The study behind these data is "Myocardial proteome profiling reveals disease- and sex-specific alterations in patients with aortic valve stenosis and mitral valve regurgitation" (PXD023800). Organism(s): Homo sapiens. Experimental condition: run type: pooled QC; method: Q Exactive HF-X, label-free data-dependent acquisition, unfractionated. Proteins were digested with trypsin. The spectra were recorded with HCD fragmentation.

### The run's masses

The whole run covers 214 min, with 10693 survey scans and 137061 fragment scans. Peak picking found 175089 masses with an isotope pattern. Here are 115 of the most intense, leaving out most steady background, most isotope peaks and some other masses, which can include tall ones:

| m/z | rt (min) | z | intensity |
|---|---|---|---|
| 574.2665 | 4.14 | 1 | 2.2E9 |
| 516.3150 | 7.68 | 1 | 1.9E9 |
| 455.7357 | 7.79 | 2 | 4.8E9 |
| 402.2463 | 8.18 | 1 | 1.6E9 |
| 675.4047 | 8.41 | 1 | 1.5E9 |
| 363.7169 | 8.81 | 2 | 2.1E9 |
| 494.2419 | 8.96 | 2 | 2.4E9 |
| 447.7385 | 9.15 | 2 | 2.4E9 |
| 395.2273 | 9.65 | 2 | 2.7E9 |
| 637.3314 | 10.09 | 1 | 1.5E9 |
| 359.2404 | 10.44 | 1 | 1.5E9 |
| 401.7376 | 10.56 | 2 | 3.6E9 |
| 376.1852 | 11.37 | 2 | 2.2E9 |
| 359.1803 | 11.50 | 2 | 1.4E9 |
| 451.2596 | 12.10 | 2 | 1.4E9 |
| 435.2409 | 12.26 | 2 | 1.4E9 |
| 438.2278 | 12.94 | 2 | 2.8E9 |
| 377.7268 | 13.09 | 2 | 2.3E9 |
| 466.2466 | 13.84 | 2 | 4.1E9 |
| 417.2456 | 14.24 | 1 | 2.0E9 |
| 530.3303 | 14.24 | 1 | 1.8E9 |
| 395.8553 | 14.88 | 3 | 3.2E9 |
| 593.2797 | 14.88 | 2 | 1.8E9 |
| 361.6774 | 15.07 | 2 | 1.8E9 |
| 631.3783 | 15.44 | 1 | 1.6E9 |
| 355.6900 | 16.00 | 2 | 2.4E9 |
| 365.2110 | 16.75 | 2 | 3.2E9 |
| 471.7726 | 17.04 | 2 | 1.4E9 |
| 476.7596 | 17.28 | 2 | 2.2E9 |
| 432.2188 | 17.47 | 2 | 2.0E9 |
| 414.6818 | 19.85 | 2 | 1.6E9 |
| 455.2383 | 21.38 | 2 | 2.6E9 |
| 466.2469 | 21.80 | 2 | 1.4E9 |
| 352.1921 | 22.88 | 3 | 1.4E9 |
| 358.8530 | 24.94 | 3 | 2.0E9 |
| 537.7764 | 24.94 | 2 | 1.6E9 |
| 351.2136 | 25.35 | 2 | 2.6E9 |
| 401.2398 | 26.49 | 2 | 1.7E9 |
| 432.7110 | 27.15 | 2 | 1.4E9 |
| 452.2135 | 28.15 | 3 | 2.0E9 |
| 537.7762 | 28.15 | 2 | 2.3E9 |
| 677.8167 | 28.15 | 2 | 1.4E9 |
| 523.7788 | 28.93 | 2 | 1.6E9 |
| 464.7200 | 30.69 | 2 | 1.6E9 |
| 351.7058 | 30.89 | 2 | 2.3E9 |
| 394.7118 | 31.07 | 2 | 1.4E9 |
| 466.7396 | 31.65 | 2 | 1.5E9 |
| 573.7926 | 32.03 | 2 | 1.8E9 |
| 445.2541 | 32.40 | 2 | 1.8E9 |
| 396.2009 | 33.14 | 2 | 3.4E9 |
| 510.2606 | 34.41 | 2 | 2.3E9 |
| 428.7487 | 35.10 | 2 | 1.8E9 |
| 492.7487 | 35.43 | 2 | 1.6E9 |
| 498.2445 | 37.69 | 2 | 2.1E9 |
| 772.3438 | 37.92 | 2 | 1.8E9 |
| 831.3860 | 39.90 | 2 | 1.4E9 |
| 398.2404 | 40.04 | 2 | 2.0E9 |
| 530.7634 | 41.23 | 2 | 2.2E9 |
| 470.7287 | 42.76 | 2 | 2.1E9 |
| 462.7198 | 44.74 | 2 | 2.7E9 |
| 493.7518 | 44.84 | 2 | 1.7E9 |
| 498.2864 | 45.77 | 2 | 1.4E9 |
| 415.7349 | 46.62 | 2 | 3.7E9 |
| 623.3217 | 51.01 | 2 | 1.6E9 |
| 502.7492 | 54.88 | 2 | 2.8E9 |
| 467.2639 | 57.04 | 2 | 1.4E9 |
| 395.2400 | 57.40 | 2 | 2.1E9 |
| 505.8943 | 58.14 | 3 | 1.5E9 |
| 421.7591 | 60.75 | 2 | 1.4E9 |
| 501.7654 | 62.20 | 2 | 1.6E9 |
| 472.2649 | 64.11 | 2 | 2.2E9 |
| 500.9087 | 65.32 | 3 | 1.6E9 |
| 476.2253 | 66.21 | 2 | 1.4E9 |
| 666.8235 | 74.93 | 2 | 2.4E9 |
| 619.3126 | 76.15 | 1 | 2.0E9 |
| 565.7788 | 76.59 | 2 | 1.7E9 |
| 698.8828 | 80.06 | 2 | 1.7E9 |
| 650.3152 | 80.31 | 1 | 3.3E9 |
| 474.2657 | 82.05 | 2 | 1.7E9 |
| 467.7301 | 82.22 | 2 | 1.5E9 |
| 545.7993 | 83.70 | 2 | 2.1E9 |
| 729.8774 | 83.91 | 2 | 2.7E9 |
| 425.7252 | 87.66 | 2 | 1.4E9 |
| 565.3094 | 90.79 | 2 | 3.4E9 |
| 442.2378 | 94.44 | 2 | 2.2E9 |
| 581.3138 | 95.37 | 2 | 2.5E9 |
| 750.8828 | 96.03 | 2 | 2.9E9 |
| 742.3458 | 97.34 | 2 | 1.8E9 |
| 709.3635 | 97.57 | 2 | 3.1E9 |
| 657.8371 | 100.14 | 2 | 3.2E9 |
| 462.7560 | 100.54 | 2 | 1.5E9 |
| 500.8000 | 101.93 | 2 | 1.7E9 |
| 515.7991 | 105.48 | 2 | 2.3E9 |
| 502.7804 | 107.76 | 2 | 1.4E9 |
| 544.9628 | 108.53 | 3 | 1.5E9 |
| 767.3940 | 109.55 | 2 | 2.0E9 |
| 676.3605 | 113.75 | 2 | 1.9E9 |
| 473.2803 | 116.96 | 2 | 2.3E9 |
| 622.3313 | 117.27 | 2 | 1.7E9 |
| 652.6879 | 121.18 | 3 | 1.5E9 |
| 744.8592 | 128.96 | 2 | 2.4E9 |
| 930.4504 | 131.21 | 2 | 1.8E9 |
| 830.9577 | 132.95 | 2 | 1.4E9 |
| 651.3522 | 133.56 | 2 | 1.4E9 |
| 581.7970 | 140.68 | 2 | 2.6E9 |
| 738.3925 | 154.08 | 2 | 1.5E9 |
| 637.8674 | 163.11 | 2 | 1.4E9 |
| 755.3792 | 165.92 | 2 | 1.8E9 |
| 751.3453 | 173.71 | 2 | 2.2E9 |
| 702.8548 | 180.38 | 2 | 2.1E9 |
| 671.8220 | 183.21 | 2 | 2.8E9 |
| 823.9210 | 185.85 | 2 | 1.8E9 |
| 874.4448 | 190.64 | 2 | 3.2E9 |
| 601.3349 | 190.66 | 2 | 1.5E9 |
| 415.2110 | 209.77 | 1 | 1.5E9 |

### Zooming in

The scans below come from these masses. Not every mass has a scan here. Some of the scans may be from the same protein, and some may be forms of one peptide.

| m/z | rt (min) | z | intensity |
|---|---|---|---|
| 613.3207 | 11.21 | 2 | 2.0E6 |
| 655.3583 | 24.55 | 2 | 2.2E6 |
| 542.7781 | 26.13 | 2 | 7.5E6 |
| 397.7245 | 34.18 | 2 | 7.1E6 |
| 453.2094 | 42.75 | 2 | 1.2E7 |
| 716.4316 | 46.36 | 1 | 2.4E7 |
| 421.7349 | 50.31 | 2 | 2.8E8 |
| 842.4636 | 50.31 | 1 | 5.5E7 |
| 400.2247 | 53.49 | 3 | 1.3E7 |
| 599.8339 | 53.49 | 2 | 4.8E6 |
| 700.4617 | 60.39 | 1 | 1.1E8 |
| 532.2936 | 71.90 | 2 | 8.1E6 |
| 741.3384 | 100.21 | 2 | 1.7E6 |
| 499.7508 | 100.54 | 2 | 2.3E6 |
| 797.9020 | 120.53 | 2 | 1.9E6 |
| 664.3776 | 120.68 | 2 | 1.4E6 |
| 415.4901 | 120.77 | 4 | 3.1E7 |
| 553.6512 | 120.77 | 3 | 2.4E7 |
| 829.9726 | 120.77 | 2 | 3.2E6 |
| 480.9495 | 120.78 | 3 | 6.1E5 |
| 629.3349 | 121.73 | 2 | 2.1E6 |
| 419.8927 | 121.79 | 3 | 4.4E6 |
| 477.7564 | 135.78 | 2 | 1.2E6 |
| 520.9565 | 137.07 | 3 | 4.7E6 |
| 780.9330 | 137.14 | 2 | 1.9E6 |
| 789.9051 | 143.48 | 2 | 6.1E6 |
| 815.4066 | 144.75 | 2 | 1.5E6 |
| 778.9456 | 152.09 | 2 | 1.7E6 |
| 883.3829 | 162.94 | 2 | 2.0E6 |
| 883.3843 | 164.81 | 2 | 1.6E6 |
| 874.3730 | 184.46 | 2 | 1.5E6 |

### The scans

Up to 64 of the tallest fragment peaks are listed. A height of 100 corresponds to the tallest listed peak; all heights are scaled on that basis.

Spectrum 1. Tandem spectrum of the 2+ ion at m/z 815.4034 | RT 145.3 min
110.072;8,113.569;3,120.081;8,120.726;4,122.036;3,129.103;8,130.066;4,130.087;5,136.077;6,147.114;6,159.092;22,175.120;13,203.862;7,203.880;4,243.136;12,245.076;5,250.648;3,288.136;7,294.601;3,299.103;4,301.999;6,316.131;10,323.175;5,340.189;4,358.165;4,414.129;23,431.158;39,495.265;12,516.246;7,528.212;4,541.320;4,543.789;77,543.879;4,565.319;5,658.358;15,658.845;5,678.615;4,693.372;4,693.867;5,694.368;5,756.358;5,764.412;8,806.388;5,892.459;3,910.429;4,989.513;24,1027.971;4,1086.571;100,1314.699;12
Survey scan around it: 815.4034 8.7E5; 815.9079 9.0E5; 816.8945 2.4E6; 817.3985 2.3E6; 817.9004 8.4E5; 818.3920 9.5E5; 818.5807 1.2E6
Interpreted peaks: Imm-Y at 136.077, Imm-W at 159.092, y1 at 175.120, int(ED) at 245.076, a2 at 288.136, b2 at 316.131, int(PPQ) at 323.175, int(EDL) at 358.165, b3 at 431.158, y8 2+ at 495.265, y9 2+ at 543.789, y4 at 565.319, y5 at 693.372, y6 at 764.412, precursor-H2O 2+ at 806.388, y7 at 892.459, y8 at 989.513, y9 at 1086.571, y11 at 1314.699
Best candidate: WEDLPPQAQNYIR (confidence 99%)
Source protein: Adenylosuccinate synthetase isozyme 1 (ADSS1, Q8N142)

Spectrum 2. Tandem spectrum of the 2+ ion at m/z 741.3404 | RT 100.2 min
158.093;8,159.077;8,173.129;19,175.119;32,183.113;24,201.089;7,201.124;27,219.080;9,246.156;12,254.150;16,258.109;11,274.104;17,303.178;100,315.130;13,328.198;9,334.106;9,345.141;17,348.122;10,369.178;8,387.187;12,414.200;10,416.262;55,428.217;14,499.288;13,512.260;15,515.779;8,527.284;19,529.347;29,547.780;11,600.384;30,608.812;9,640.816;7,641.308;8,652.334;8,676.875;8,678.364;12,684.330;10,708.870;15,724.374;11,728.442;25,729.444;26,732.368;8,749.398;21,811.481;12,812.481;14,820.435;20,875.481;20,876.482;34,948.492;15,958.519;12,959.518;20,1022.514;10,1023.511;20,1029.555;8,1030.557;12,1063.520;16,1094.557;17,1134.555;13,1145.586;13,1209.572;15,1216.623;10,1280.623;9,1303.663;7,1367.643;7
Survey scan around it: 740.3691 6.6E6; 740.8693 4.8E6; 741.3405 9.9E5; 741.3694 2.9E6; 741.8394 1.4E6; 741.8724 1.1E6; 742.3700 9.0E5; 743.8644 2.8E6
Interpreted peaks: y1-NH3 at 158.093, y1 at 175.119, b2 at 201.089, b3 at 348.122, y11 2+ at 641.308, y6-NH3 at 732.368, y6 at 749.398, y7 at 820.435, y8 at 948.492, y9 at 1063.520, y10 at 1134.555
Best candidate: AEM[+15.9949]ADQASAW[+15.9949]LTR (confidence 70%) or other (confidence 30%)
Source protein: Complement C4-A (C4A, P0C0L4), if the peptide is right

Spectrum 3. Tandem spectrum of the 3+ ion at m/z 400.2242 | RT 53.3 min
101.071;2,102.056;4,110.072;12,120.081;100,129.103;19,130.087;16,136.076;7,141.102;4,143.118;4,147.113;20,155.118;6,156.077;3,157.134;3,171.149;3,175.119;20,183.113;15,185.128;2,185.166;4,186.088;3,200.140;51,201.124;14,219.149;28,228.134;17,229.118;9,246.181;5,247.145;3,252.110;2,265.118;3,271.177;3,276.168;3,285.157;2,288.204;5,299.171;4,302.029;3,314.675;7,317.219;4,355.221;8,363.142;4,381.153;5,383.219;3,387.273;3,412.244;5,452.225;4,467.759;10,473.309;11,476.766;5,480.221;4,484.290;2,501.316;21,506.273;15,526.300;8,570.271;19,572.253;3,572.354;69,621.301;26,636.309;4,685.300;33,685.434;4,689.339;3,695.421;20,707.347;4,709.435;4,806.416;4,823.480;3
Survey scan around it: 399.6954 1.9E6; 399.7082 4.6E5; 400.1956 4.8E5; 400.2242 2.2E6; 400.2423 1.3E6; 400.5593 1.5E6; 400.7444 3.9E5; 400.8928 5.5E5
Interpreted peaks: Imm-E at 102.056, Imm-H at 110.072, Imm-F at 120.081, y1-H2O at 129.103, y1-NH3 at 130.087, y1 at 147.113, a2 at 219.149, int(GVA) at 228.134, y2 at 246.181, b2 at 247.145, y3 at 317.219, y7 2+ at 355.221, int(ENH-H2O) at 363.142, int(ENH) at 381.153, y8 2+ at 412.244, y9-H2O 2+ at 467.759, y5 at 473.309, y9 2+ at 476.766, int(VENH) at 480.221, y10 2+ at 526.300, y7 at 709.435, y8 at 823.480
Best candidate: FVENHVGVAVK (confidence 99%)
Source protein: Adenylosuccinate synthetase isozyme 1 (ADSS1, Q8N142)

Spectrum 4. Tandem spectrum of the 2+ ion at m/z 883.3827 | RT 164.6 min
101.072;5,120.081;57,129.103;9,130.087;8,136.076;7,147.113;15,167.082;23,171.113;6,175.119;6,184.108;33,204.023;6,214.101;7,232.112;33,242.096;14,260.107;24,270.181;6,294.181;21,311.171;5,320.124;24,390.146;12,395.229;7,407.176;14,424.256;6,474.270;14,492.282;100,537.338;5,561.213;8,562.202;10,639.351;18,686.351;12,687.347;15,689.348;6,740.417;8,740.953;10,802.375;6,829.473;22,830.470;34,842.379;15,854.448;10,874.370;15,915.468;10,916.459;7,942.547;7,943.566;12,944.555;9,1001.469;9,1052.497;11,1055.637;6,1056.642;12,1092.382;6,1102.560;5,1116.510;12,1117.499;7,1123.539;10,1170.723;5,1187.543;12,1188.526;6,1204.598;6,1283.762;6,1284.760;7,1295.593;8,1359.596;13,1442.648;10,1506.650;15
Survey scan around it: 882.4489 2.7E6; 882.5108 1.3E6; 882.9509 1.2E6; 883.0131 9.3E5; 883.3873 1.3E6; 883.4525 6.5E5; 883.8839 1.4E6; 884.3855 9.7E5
Interpreted peaks: a1 at 101.072, Imm-F at 120.081, y1-H2O at 129.103, y1-NH3 at 130.087, y1 at 147.113, a2 at 232.112, b2-H2O at 242.096, b2 at 260.107, y2 at 294.181, int(FGN[+0.9840]) at 320.124, b3-NH3 at 390.146, y3 at 395.229, b3 at 407.176, y4-H2O at 474.270, y4 at 492.282, b5-H2O at 561.213, b5-NH3 at 562.202, y5 at 639.351, y7 at 854.448, precursor-H2O 2+ at 874.370, y8 at 1001.469, y9 at 1116.510, y10-CH4SO at 1123.539, y10 at 1187.543, y12-CH4SO at 1295.593, y12 at 1359.596, y13 at 1506.650
Best candidate: QMFGN[+0.9840]ADM[+15.9949]NTFPTFK (confidence 95%)
Source protein: ATP synthase peripheral stalk subunit F6, mitochondrial (ATP5PF, P18859)

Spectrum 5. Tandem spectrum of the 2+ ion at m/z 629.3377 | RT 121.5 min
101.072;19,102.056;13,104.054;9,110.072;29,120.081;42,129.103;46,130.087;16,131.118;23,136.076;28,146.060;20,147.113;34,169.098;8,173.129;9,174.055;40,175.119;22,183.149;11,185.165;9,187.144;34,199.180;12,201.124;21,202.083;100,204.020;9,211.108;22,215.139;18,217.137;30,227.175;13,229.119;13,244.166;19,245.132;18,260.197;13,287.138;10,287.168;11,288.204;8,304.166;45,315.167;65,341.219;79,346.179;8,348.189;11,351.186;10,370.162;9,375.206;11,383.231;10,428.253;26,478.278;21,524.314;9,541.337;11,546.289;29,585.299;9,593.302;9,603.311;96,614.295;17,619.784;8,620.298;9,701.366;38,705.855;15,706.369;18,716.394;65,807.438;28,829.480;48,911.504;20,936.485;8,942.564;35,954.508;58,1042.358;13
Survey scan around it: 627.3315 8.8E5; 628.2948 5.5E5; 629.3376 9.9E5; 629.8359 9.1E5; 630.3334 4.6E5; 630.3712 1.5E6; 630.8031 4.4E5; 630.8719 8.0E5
Interpreted peaks: Imm-H at 110.072, Imm-F at 120.081, y1-H2O at 129.103, y1-NH3 at 130.087, y1 at 147.113, y2 at 244.166, b2 at 304.166, y3 at 341.219, y4 at 478.278, y5 at 593.302, y7 at 807.438, y8 at 954.508
Best candidate: LW[+3.9949]FTLDHPPK (confidence 85%) or other (confidence 15%)
Source protein: NADH-cytochrome b5 reductase 1 (CYB5R1, Q9UHQ9)

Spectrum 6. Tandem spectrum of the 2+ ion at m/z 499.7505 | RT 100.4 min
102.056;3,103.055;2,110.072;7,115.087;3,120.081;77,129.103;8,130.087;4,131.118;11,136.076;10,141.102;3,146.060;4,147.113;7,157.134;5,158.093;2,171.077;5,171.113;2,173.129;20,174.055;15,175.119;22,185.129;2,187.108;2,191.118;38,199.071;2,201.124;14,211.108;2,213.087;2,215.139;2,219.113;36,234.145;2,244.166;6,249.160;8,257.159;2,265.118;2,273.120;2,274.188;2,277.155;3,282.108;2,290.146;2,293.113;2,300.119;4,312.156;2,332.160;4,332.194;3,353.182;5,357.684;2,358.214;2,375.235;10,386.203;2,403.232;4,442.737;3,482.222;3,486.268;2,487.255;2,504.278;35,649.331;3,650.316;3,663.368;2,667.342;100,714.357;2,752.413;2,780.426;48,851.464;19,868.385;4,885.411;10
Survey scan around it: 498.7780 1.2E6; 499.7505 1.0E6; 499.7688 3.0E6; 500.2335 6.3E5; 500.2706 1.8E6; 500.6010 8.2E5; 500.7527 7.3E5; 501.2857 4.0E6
Interpreted peaks: no assignments
Best candidate: no peptide assigned

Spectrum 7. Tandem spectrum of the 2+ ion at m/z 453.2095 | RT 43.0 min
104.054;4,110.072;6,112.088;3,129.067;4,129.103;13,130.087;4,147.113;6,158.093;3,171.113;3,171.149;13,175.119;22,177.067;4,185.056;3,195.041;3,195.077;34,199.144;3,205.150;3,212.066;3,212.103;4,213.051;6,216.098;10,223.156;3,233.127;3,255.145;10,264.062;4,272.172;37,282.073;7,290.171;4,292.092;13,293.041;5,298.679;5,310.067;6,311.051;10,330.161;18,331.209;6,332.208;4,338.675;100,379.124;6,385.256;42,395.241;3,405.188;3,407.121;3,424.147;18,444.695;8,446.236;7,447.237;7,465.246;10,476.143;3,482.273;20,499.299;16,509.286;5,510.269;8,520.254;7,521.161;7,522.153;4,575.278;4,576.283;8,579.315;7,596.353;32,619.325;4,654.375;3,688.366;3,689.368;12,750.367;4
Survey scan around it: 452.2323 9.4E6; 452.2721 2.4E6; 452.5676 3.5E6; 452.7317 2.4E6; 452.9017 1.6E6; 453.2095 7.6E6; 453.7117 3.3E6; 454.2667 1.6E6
Interpreted peaks: no assignments
Best candidate: no reliable match

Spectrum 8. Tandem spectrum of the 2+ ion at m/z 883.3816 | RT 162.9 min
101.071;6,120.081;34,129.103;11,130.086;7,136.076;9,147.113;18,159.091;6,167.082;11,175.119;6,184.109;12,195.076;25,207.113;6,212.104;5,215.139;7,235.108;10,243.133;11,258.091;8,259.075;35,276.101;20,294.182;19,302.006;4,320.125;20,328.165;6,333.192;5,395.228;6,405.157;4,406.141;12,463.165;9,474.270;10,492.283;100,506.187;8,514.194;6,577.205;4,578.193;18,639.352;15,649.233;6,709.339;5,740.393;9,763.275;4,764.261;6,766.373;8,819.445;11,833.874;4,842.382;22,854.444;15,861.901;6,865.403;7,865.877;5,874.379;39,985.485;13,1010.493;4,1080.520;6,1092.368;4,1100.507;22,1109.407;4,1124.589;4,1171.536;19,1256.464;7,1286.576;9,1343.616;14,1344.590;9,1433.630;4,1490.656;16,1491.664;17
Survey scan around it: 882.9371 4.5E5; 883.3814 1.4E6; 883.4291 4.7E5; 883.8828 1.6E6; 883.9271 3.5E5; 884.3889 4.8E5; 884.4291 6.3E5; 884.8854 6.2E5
The same precursor as scan 4, but 2 min earlier. A modification may sit on another residue here, which would move the fragments between the two sites. The peaks in common include that scan's y1, y2, y3, y4, y5 and y7.
Interpreted peaks: a1 at 101.071, Imm-F at 120.081, y1-H2O at 129.103, y1-NH3 at 130.086, y1 at 147.113, b2-CH4SO at 212.104, b2-H2O at 258.091, b2-NH3 at 259.075, b2 at 276.101, y2 at 294.182, int(FGN[+0.9840]) at 320.125, y3 at 395.228, b3-H2O at 405.157, b3-NH3 at 406.141, b4-NH3 at 463.165, y4-H2O at 474.270, y4 at 492.283, b5-H2O at 577.205, b5-NH3 at 578.193, y5 at 639.352, b6-NH3 at 649.233, y6 at 740.393, b7-H2O at 763.275, b7-NH3 at 764.261, y7 at 854.444, precursor-H2O 2+ at 874.379, y8 at 985.485, y9 at 1100.507, b10-H2O at 1109.407, y10 at 1171.536, b11-H2O at 1256.464, y11 at 1286.576, y13 at 1490.656, y13 13C at 1491.664
Best candidate: QM[+15.9949]FGN[+0.9840]ADMNTFPTFK (confidence 99%)
Source protein: ATP synthase peripheral stalk subunit F6, mitochondrial (ATP5PF, P18859)

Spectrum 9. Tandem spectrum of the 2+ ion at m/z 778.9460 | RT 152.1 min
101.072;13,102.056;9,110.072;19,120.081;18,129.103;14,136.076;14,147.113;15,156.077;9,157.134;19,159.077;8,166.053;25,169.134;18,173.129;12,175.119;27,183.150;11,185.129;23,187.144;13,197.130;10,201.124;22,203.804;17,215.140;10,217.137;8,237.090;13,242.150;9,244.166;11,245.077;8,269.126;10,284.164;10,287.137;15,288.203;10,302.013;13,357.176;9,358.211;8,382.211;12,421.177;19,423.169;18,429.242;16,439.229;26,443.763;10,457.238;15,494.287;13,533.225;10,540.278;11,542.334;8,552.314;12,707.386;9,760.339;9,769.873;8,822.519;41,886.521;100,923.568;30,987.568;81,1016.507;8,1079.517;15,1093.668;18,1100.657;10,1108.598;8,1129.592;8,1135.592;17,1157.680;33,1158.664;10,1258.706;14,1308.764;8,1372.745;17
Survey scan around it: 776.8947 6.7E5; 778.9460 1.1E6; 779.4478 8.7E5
Interpreted peaks: Imm-Q at 101.072, a2 at 157.134, int(GT) at 159.077, y1 at 175.119, b2 at 185.129, int(IT-CO) at 187.144, int(IT-H2O) at 197.130, int(IT) at 215.140, b3 at 242.150, int(AGGT) at 287.137, y2 at 288.203, b5-H2O at 382.211, b6-H2O at 439.229, y7 2+ at 443.763, b6 at 457.238, y8 2+ at 494.287, b7-H2O at 552.314, y7-CH4SO at 822.519, y7 at 886.521, y8-CH4SO at 923.568, y8 at 987.568, y10-CH4SO at 1093.668, y9 at 1100.657, y10 at 1157.680, y13-CH4SO at 1308.764
Best candidate: IAGGTGITPM[+15.9949]LQLIR (confidence 85%) or IAGGTGITP[+15.9949]MLQLIR (confidence 10%)
Source protein: NADH-cytochrome b5 reductase 1 (CYB5R1, Q9UHQ9) (or a close relative)

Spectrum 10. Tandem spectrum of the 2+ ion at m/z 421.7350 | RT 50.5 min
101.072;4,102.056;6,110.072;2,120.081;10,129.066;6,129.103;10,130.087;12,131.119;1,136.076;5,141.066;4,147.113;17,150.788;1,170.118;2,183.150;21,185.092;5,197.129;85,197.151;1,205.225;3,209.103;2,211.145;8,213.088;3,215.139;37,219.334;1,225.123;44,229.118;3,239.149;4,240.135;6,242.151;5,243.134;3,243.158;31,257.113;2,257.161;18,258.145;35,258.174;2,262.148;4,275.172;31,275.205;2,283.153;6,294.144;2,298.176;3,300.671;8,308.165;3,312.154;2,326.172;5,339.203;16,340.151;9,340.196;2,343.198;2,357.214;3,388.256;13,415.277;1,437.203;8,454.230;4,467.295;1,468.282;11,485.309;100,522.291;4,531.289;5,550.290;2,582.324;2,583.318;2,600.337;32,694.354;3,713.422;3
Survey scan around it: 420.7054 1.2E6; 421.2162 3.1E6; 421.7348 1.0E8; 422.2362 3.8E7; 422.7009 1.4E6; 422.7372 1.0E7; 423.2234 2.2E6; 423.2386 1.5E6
Interpreted peaks: Imm-Q at 101.072, a1 at 102.056, y1-H2O at 129.103, y1-NH3 at 130.087, y1 at 147.113, int(PI-CO) at 183.150, int(DP-CO) at 185.092, int(PI) at 211.145, int(DP) at 213.088, a2 at 215.139, b2-H2O at 225.123, int(LD) at 229.118, int(IQ) at 242.151, b2 at 243.134, y4 2+ at 243.158, y2-H2O at 257.161, y2-NH3 at 258.145, y2 at 275.172, y5 2+ at 300.671, int(LDP) at 326.172, int(PIQ) at 339.203, b3-H2O at 340.151, y6 2+ at 357.214, y3 at 388.256, b4-H2O at 437.203, int(DPIQ) at 454.230, y4-H2O at 467.295, y4-NH3 at 468.282, y4 at 485.309, b5-H2O at 550.290, y5-H2O at 582.324, y5 at 600.337, y6 at 713.422
Best candidate: ELDPIQK (confidence 95%)
Source protein: ATP synthase peripheral stalk subunit F6, mitochondrial (ATP5PF, P18859)

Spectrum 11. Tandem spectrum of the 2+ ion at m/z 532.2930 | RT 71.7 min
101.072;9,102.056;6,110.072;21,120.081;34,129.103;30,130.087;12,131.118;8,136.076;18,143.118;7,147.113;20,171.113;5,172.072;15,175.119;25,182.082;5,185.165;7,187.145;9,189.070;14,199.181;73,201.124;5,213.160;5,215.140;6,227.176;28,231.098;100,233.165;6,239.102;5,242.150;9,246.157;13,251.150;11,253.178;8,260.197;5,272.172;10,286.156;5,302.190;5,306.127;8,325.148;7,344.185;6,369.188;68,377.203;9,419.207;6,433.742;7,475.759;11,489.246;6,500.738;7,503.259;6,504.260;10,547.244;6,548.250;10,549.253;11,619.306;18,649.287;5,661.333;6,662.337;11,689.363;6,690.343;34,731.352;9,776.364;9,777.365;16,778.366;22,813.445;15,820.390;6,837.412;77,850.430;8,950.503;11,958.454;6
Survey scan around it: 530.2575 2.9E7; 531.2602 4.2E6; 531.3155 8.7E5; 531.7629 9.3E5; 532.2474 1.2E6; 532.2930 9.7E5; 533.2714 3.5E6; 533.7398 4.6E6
Interpreted peaks: Imm-Q at 101.072, Imm-E at 102.056, Imm-F at 120.081, y1-H2O at 129.103, y1-NH3 at 130.087, y1 at 147.113, a2 at 199.181, b2 at 227.176, y3 at 377.203, y7 2+ at 419.207, y5 at 619.306, y6 at 690.343, y7-NH3 at 820.390, y7 at 837.412, y8 at 950.503
Best candidate: LLFANQTEK (confidence 99%)
Source protein: NADH-cytochrome b5 reductase 1 (CYB5R1, Q9UHQ9) (or a close relative)

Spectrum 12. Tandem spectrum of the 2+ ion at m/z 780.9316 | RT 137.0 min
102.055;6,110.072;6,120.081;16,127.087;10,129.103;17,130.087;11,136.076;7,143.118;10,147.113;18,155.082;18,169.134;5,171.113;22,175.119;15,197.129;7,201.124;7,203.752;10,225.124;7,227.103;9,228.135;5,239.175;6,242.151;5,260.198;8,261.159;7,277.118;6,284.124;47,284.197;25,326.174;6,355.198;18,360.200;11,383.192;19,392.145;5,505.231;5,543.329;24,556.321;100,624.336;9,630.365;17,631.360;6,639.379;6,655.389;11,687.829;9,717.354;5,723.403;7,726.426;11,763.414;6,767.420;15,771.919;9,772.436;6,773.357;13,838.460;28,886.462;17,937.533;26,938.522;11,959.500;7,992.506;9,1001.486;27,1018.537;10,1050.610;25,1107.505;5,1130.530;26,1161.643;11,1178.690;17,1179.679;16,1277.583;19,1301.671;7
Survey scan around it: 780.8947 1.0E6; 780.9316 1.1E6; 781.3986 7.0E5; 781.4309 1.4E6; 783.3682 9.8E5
Interpreted peaks: Imm-E at 102.055, Imm-H at 110.072, a2 at 127.087, y1-H2O at 129.103, y1-NH3 at 130.087, int(VA-CO) at 143.118, y1 at 147.113, b2 at 155.082, int(VA) at 171.113, int(PE) at 227.103, int(VQ) at 228.135, int(QL) at 242.151, y2 at 260.198, b3 at 284.124, int(LVA) at 284.197, int(PEV) at 326.174, a4 at 355.198, b4 at 383.192, y4 at 543.329, b6 at 624.336, y5 at 630.365, y11 2+ at 639.379, b7 at 723.403, y6 at 767.420, precursor-H2O 2+ at 771.919, y7 at 838.460, y8 at 937.533, b10 at 1018.537, y9 at 1050.610, y10-NH3 at 1161.643, y10 at 1178.690, b12 at 1301.671
Best candidate: GPEVQLVAHSPWLK (confidence 99%)
Source protein: Complement C4-A (C4A, P0C0L4) (or a close relative)

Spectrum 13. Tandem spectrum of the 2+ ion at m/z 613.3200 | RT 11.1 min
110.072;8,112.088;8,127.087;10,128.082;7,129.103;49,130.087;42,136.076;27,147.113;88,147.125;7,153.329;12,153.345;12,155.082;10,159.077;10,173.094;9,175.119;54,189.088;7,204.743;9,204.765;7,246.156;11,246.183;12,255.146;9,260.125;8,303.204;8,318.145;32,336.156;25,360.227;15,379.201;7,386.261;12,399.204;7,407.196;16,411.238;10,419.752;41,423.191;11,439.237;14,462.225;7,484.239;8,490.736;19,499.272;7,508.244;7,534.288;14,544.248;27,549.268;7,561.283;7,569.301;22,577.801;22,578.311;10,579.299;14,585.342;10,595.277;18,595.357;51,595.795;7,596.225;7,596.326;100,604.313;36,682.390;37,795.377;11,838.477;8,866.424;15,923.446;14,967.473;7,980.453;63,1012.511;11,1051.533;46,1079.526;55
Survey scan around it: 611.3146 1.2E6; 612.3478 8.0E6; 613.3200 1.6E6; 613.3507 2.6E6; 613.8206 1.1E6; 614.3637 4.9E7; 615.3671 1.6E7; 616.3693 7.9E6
Interpreted peaks: Imm-R-NH3 at 112.088, int(PG-CO) at 127.087, y1-H2O at 129.103, y1-NH3 at 130.087, y1 at 147.113, int(PG) at 155.082, b2 at 159.077, y2 at 246.183, y3 at 303.204, y4 at 360.227, y9-NH3 2+ at 411.238, y9 2+ at 419.752, b10 2+ at 462.225, b11 2+ at 490.736, y11 2+ at 534.288, b5 at 544.248, y12-NH3 2+ at 569.301, y12 2+ at 577.801, y7 at 585.342, precursor-H2O 2+ at 604.313, y8 at 682.390, b8 at 795.377, y9 at 838.477, b9 at 866.424, b10 at 923.446, b11 at 980.453, a12 at 1051.533, b12 at 1079.526
Best candidate: ASNDRPPGAGGVK (confidence 99%)
Source protein: Adenylosuccinate synthetase isozyme 1 (ADSS1, Q8N142)

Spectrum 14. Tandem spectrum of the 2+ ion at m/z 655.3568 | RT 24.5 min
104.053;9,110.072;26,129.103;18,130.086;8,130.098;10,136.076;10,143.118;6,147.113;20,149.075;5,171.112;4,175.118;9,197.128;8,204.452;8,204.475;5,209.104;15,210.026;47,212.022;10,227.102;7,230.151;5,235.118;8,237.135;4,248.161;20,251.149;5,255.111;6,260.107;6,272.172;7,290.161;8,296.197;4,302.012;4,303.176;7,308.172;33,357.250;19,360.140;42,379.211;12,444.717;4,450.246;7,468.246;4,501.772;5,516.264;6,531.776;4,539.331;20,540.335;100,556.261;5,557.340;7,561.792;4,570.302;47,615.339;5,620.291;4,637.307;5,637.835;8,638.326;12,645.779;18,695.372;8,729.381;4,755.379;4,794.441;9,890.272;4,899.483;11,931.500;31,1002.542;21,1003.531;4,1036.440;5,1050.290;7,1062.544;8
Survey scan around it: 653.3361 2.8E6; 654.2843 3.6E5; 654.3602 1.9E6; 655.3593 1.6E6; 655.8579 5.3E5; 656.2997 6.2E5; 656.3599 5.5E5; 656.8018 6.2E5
Interpreted peaks: Imm-H at 110.072, y1-H2O at 129.103, y1-NH3 at 130.086, Imm-Y at 136.076, a2 at 143.118, y1 at 147.113, b2 at 171.112, int(HA) at 209.104, y2-H2O at 230.151, int(VH) at 237.135, y2 at 248.161, b3-H2O at 290.161, b3 at 308.172, b4 at 379.211, b9 2+ at 450.246, y4 at 468.246, y9 2+ at 501.772, b5 at 516.264, b10 2+ at 531.776, y10-NH3 2+ at 561.792, y10 2+ at 570.302, b6 at 615.339, y6 at 695.372, b7 at 729.381, y7 at 794.441, b9 at 899.483, y8 at 931.500, y9 at 1002.542, b10 at 1062.544
Best candidate: AVHAHVNLGYTK (confidence 99%)
Source protein: Protein NipSnap homolog 3A (NIPSNAP3A, Q9UFN0)

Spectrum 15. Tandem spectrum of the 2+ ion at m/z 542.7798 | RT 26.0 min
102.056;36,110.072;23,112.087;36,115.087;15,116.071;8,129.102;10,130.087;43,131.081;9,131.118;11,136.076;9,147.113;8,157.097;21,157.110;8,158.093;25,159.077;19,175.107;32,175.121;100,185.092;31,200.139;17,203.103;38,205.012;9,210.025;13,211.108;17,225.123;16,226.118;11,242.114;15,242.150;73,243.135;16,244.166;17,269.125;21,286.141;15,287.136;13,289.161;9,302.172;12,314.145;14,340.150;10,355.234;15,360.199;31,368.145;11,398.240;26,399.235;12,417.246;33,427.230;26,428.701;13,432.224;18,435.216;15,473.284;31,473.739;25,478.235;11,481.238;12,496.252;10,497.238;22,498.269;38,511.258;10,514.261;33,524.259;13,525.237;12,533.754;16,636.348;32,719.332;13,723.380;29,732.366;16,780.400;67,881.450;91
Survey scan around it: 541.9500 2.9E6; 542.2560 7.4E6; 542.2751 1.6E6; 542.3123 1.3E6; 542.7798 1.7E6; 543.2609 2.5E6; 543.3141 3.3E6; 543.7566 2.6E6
Interpreted peaks: no assignments
Best candidate: unidentified
Several fragments fit a peptide of similar m/z: TTTGSYIANR, charge 2, m/z 542.28; its peaks: b2 at 203.103, y2 at 289.161, y3 at 360.199, y4 at 473.284, y5 at 636.348, y6 at 723.380, y7 at 780.400, y8 at 881.450

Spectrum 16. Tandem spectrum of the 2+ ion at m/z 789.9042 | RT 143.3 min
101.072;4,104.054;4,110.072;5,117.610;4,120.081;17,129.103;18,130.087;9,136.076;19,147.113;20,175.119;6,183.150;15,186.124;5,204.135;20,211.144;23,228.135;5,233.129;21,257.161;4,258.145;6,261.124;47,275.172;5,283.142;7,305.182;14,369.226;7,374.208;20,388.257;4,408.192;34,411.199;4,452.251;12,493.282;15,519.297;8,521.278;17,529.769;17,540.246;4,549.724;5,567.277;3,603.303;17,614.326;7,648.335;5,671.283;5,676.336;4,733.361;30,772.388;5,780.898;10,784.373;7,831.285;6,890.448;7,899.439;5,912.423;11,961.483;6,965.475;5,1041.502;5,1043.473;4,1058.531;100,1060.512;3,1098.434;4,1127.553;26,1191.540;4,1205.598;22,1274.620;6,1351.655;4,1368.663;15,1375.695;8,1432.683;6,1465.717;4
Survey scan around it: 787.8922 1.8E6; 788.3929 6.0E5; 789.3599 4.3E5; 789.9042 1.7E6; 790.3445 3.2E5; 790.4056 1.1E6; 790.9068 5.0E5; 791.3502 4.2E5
Interpreted peaks: Imm-Q at 101.072, Imm-M at 104.054, Imm-F at 120.081, y1-H2O at 129.103, y1-NH3 at 130.087, Imm-Y at 136.076, y1 at 147.113, a2 at 183.150, b2 at 211.144, int(PY-CO) at 233.129, y2-H2O at 257.161, y2-NH3 at 258.145, int(PY) at 261.124, y2 at 275.172, int(PAN) at 283.142, b3 at 374.208, y3 at 388.257, int(PYF) at 408.192, int(PANQ) at 411.199, a4 at 493.282, y4 at 519.297, b4 at 521.278, y9 2+ at 529.769, int(PANQE) at 540.246, y10 2+ at 603.303, y5 at 648.335, int(PANQEM) at 671.283, y12 2+ at 733.361, precursor-H2O 2+ at 780.898, y7 at 890.448, y8 at 961.483, y9-NH3 at 1041.502, y9 at 1058.531, b9 at 1060.512, b10 at 1191.540, y10 at 1205.598, y11 at 1368.663, b12 at 1432.683, y12 at 1465.717
Best candidate: IPYFPANQEMLQK (confidence 99%)
Source protein: Adenylosuccinate synthetase isozyme 1 (ADSS1, Q8N142)

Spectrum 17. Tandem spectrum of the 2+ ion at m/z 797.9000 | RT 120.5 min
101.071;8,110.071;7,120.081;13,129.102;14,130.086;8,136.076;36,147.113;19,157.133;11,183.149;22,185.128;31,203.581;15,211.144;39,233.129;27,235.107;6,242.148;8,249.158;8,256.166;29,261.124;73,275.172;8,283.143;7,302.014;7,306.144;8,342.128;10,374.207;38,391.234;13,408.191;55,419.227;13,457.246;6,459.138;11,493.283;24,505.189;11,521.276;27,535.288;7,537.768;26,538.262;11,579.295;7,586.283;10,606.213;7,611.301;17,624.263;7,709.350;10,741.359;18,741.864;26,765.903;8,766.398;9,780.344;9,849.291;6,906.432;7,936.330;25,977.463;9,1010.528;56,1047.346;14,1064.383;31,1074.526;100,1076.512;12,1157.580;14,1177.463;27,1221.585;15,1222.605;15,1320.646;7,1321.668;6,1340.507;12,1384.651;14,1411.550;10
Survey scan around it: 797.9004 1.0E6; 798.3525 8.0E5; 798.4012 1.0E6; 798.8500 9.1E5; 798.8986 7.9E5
Against scan 16, this peptide measures about 15.99 Da heavier. Shared peaks include that scan's b2, b3, b4, y1 and y2. Shifted by that mass, divided by the ion's charge: that scan's y4 to 535.288, y7 to 906.432, y8 to 977.463, y9 to 1074.526, y9 2+ to 537.768.
Interpreted peaks: Imm-Q at 101.071, Imm-F at 120.081, y1-H2O at 129.102, y1-NH3 at 130.086, Imm-Y at 136.076, y1 at 147.113, a2 at 183.149, b2 at 211.144, y2 at 275.172, b3 at 374.207, int(PYF) at 408.191, a4 at 493.283, b4 at 521.276, y4 at 535.288, y9 2+ at 537.768, y10 2+ at 611.301, y12 2+ at 741.359, y12 2+ 13C at 741.864, precursor-CH4SO 2+ at 765.903, precursor-CH4SO 2+ 13C at 766.398, y7 at 906.432, y8 at 977.463, y9-CH4SO at 1010.528, y9 at 1074.526, y10 at 1221.585, b11 at 1320.646, y11 at 1384.651
Best candidate: IPYFPANQEM[+15.9949]LQK (confidence 99%)
Source protein: Adenylosuccinate synthetase isozyme 1 (ADSS1, Q8N142)

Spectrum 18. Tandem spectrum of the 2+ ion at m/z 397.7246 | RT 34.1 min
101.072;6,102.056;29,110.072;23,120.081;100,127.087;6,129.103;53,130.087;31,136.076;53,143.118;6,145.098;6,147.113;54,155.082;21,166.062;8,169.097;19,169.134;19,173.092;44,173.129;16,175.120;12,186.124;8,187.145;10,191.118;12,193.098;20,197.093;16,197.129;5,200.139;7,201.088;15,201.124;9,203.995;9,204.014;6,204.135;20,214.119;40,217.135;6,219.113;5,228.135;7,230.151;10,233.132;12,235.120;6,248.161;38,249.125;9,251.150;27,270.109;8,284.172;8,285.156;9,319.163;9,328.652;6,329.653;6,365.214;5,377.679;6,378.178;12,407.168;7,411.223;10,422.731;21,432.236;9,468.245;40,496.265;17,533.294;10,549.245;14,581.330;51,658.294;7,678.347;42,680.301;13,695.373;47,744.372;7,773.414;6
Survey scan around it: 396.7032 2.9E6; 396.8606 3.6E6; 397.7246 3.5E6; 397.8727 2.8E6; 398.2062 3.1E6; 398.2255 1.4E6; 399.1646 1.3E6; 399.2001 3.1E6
Compared with scan 14, this peptide measures about 515.26 Da lighter. Shared peaks include that scan's y1, y2, y4 and y6. Shifted by that mass: that scan's b7 to 214.119 (b2 here).
Interpreted peaks: y1-H2O at 129.103, y1-NH3 at 130.087, Imm-Y at 136.076, y1 at 147.113, a2 at 186.124, b2-NH3 at 197.093, b2 at 214.119, y2-H2O at 230.151, y2 at 248.161, int(NLG) at 285.156, y3 at 411.223, y4 at 468.245, y5 at 581.330, y6-NH3 at 678.347, y6 at 695.373
Best candidate: VNLGYTK (confidence 99%)
Source protein: Protein NipSnap homolog 3A (NIPSNAP3A, Q9UFN0) (or a close relative)

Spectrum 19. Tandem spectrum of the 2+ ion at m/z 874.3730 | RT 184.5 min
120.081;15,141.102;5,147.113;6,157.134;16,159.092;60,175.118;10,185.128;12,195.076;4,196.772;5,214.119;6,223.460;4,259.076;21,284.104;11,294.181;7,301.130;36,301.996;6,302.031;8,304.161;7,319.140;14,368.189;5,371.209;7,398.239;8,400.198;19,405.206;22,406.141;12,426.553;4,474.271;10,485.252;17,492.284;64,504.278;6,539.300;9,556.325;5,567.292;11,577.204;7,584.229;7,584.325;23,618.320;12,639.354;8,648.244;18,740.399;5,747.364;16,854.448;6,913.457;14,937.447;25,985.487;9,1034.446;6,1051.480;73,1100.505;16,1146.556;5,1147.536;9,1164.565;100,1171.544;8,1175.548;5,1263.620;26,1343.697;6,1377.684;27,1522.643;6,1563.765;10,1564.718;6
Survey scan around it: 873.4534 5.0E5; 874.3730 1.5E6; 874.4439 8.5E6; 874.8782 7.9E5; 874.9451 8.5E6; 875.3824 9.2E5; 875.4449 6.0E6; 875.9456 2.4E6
Against scan 8, the neutral mass is about 18.02 Da lighter. Recurring here: that scan's y2, y4, y5, y6, y7, y8, y9 and y10.
Interpreted peaks: Imm-F at 120.081, y1 at 147.113, b2-CH4SO at 195.076, b2 at 259.076, y2 at 294.181, int(FGN) at 319.140, b3 at 406.141, y4-H2O at 474.271, y4 at 492.284, b5 at 577.204, y5 at 639.354, b6 at 648.244, y6 at 740.399, y7 at 854.448, y8 at 985.487, y9 at 1100.505, y10 at 1171.544
Best candidate: [-17.0265]-QM[+15.9949]FGNADMNTFPTFK (confidence 90%)
Source protein: ATP synthase peripheral stalk subunit F6, mitochondrial (ATP5PF, P18859)

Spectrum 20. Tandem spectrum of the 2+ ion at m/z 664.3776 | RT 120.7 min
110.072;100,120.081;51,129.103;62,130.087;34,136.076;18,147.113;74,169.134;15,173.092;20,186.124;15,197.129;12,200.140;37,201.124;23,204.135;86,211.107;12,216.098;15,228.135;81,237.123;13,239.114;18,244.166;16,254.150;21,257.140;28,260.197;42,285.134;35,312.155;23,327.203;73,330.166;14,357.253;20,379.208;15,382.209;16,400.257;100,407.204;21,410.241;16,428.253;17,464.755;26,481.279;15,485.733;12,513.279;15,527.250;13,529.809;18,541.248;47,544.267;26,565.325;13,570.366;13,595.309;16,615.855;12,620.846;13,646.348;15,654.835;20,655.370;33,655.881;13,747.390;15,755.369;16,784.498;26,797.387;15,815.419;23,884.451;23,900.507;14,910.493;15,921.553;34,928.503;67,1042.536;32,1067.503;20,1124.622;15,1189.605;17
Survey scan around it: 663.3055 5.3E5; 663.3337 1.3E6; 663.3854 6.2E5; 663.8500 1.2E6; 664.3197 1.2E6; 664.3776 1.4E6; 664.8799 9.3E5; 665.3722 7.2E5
Interpreted peaks: Imm-H at 110.072, y1-H2O at 129.103, y1-NH3 at 130.087, y1 at 147.113, int(PV-CO) at 169.134, int(TA) at 173.092, y2-H2O at 186.124, int(PV) at 197.129, y2 at 204.135, int(HT) at 239.114, int(PVG) at 254.150, a4 at 379.208, y4 at 400.257, b4 at 407.204, b9 2+ at 464.755, b10 2+ at 513.279, y10 2+ at 529.809, b5 at 544.267, y11 2+ at 565.325, y6 at 570.366, y12 2+ at 615.855, precursor-H2O 2+ at 655.370, y8 at 784.498, b8 at 815.419, a9 at 900.507, b9-H2O at 910.493, y9 at 921.553, b9 at 928.503, b11 at 1124.622
Best candidate: PTAHHTLGLPVGK (confidence 99%)
Source protein: NADH-cytochrome b5 reductase 1 (CYB5R1, Q9UHQ9)

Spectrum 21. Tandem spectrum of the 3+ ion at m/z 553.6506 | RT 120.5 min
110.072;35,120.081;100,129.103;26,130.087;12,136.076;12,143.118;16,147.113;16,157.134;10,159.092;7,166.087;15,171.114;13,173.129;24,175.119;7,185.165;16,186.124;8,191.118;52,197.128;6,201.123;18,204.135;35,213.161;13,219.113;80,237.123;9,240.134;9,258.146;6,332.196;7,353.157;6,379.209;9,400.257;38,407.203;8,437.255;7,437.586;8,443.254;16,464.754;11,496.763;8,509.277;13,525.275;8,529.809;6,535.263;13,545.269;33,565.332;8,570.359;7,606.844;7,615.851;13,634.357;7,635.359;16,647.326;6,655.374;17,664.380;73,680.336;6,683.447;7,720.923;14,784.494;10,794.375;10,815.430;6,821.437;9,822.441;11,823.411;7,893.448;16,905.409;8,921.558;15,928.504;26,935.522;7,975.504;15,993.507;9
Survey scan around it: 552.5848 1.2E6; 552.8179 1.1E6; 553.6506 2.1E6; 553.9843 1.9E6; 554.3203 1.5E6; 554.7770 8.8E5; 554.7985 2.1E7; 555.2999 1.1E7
Compared with scan 20, this peptide measures about 331.19 Da heavier. The peaks in common include that scan's y2, y4, y6, y8, y9, y10 2+, y11 2+ and y12 2+.
Interpreted peaks: Imm-H at 110.072, Imm-F at 120.081, y1-H2O at 129.103, y1-NH3 at 130.087, int(LG-CO) at 143.118, y1 at 147.113, int(LG) at 171.114, y2-H2O at 186.124, a2 at 191.118, int(PV) at 197.128, y2 at 204.135, b2 at 219.113, b3 at 332.196, y4 at 400.257, int(PTAH) at 407.203, y13 3+ at 443.254, y10 2+ at 529.809, y11 2+ at 565.332, y6 at 570.359, y12-H2O 2+ at 606.844, y12 2+ at 615.851, y13-H2O 2+ at 655.374, y13 2+ at 664.380, y7 at 683.447, y14 2+ at 720.923, y8 at 784.494, y9 at 921.558
Best candidate: FALPTAHHTLGLPVGK (confidence 99%)
Source protein: NADH-cytochrome b5 reductase 1 (CYB5R1, Q9UHQ9)

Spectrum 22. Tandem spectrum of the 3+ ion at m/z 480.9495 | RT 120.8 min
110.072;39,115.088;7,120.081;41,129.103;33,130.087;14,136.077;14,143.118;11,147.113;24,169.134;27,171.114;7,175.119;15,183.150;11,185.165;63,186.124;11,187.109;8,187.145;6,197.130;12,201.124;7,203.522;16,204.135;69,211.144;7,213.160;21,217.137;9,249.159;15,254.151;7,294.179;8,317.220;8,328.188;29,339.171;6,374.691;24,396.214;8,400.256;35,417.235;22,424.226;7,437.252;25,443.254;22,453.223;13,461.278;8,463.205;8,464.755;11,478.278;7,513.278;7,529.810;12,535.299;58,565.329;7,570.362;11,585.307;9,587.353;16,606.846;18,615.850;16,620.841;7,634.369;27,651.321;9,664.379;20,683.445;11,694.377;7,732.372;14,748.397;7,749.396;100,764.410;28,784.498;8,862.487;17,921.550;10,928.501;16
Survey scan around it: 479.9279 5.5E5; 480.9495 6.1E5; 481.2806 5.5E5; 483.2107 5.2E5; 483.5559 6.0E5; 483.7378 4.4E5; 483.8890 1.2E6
Against scan 20, the neutral mass is about 113.09 Da heavier. Shared peaks include scan 20's y2, y4, y6, y8, y9, y10 2+, y11 2+ and y12 2+. Moved by the same mass: that scan's b8 to 928.501 (b9 here).
Interpreted peaks: Imm-H at 110.072, y1-H2O at 129.103, y1-NH3 at 130.087, y1 at 147.113, a2 at 183.150, y2-H2O at 186.124, y2-NH3 at 187.109, y2 at 204.135, b2 at 211.144, int(PVG) at 254.151, b3-H2O at 294.179, y4 at 400.256, y13 3+ at 443.254, y9 2+ at 461.278, b9 2+ at 464.755, y10 2+ at 529.810, y11 2+ at 565.329, y6 at 570.362, y12-H2O 2+ at 606.846, y12 2+ at 615.850, y13 2+ at 664.379, y7 at 683.445, y8 at 784.498, y9 at 921.550, b9 at 928.501
Best candidate: LPTAHHTLGLPVGK (confidence 99%)
Source protein: NADH-cytochrome b5 reductase 1 (CYB5R1, Q9UHQ9)

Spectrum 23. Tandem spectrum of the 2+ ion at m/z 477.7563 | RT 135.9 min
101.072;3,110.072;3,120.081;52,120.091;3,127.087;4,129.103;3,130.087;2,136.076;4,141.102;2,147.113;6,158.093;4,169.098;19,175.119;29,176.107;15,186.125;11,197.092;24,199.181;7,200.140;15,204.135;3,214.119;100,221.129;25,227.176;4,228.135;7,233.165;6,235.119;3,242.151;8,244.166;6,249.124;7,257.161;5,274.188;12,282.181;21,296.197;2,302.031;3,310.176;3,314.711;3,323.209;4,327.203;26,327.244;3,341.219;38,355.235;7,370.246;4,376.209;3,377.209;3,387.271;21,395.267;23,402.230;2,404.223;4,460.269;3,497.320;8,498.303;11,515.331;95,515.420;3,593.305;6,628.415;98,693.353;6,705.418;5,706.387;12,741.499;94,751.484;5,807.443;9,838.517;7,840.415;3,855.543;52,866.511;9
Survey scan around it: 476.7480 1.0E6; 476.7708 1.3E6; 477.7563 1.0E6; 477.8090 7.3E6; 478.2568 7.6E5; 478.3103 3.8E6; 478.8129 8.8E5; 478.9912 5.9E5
Relative to scan 5, this peptide measures about 303.16 Da lighter. The peaks in common include scan 5's y1, y2, y3, y5 and y7.
Interpreted peaks: Imm-H at 110.072, Imm-F at 120.081, y1-H2O at 129.103, y1-NH3 at 130.087, y1 at 147.113, a2 at 221.129, y2 at 244.166, b2 at 249.124, y3-H2O at 323.209, y3 at 341.219, y7 2+ at 404.223, y4-H2O at 460.269, y5 at 593.305, y6 at 706.387, y7 at 807.443
Best candidate: FTLDHPPK (confidence 85%) or other (confidence 15%)
Source protein: NADH-cytochrome b5 reductase 1 (CYB5R1, Q9UHQ9)

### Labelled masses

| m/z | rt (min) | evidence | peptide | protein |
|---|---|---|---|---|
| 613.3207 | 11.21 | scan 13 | ASNDRPPGAGGVK | ADSS1 |
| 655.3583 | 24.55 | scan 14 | AVHAHVNLGYTK | NIPSNAP3A |
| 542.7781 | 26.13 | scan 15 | not assigned | - |
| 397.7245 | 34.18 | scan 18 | VNLGYTK | NIPSNAP3A (or a close relative) |
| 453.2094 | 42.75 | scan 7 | not assigned | - |
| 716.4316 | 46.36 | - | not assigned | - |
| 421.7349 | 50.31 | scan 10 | ELDPIQK | ATP5PF |
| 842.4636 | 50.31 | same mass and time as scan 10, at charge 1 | ELDPIQK | ATP5PF |
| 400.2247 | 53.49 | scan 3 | FVENHVGVAVK | ADSS1 |
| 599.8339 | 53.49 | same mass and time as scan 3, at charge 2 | FVENHVGVAVK | ADSS1 |
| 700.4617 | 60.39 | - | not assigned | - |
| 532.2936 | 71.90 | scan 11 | LLFANQTEK | CYB5R1 (or a close relative) |
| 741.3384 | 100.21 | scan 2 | AEM[+15.9949]ADQASAW[+15.9949]LTR (uncertain) | C4A, if the peptide is right |
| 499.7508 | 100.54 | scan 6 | not assigned | - |
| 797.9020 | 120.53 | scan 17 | IPYFPANQEM[+15.9949]LQK | ADSS1 |
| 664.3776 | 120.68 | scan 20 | PTAHHTLGLPVGK | CYB5R1 |
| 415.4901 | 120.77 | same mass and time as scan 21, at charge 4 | FALPTAHHTLGLPVGK | CYB5R1 |
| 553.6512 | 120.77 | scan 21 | FALPTAHHTLGLPVGK | CYB5R1 |
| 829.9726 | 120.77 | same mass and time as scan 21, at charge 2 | FALPTAHHTLGLPVGK | CYB5R1 |
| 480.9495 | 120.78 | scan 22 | LPTAHHTLGLPVGK | CYB5R1 |
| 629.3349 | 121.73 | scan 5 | LW[+3.9949]FTLDHPPK | CYB5R1 |
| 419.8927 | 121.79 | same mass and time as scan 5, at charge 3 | LW[+3.9949]FTLDHPPK | CYB5R1 |
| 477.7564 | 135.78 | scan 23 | FTLDHPPK | CYB5R1 |
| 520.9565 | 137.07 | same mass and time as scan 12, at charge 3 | GPEVQLVAHSPWLK | C4A (or a close relative) |
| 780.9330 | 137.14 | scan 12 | GPEVQLVAHSPWLK | C4A (or a close relative) |
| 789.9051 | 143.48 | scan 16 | IPYFPANQEMLQK | ADSS1 |
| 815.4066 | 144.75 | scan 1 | WEDLPPQAQNYIR | ADSS1 |
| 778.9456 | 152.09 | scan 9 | IAGGTGITPM[+15.9949]LQLIR (site uncertain) | CYB5R1 (or a close relative) |
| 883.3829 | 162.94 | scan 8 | QM[+15.9949]FGN[+0.9840]ADMNTFPTFK | ATP5PF |
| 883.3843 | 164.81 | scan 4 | QMFGN[+0.9840]ADM[+15.9949]NTFPTFK | ATP5PF |
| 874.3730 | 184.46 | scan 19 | [-17.0265]-QM[+15.9949]FGNADMNTFPTFK | ATP5PF |

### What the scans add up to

- Scans 1, 3, 13, 16 and 17: 4 peptides of Adenylosuccinate synthetase isozyme 1 (ADSS1, Q8N142). These scans cover residues 6-18, 386-398 and 419-442 of its 457 residues.
- Scans 4, 8, 10 and 19: 2 peptides of ATP synthase peripheral stalk subunit F6, mitochondrial (ATP5PF, P18859). These scans cover residues 35-41 and 80-94 of its 108 residues.
- Scans 5, 9, 11, 20, 21, 22 and 23: 7 peptides of NADH-cytochrome b5 reductase 1 (CYB5R1, Q9UHQ9). These scans cover residues 66-81, 182-196, 210-218 and 239-248 of its 305 residues. 2 of the peptides could also come from a close relative.
- Scans 14 and 18: 2 peptides of Protein NipSnap homolog 3A (NIPSNAP3A, Q9UFN0). These scans cover residues 168-179 of its 247 residues. 1 of the peptides could also come from a close relative.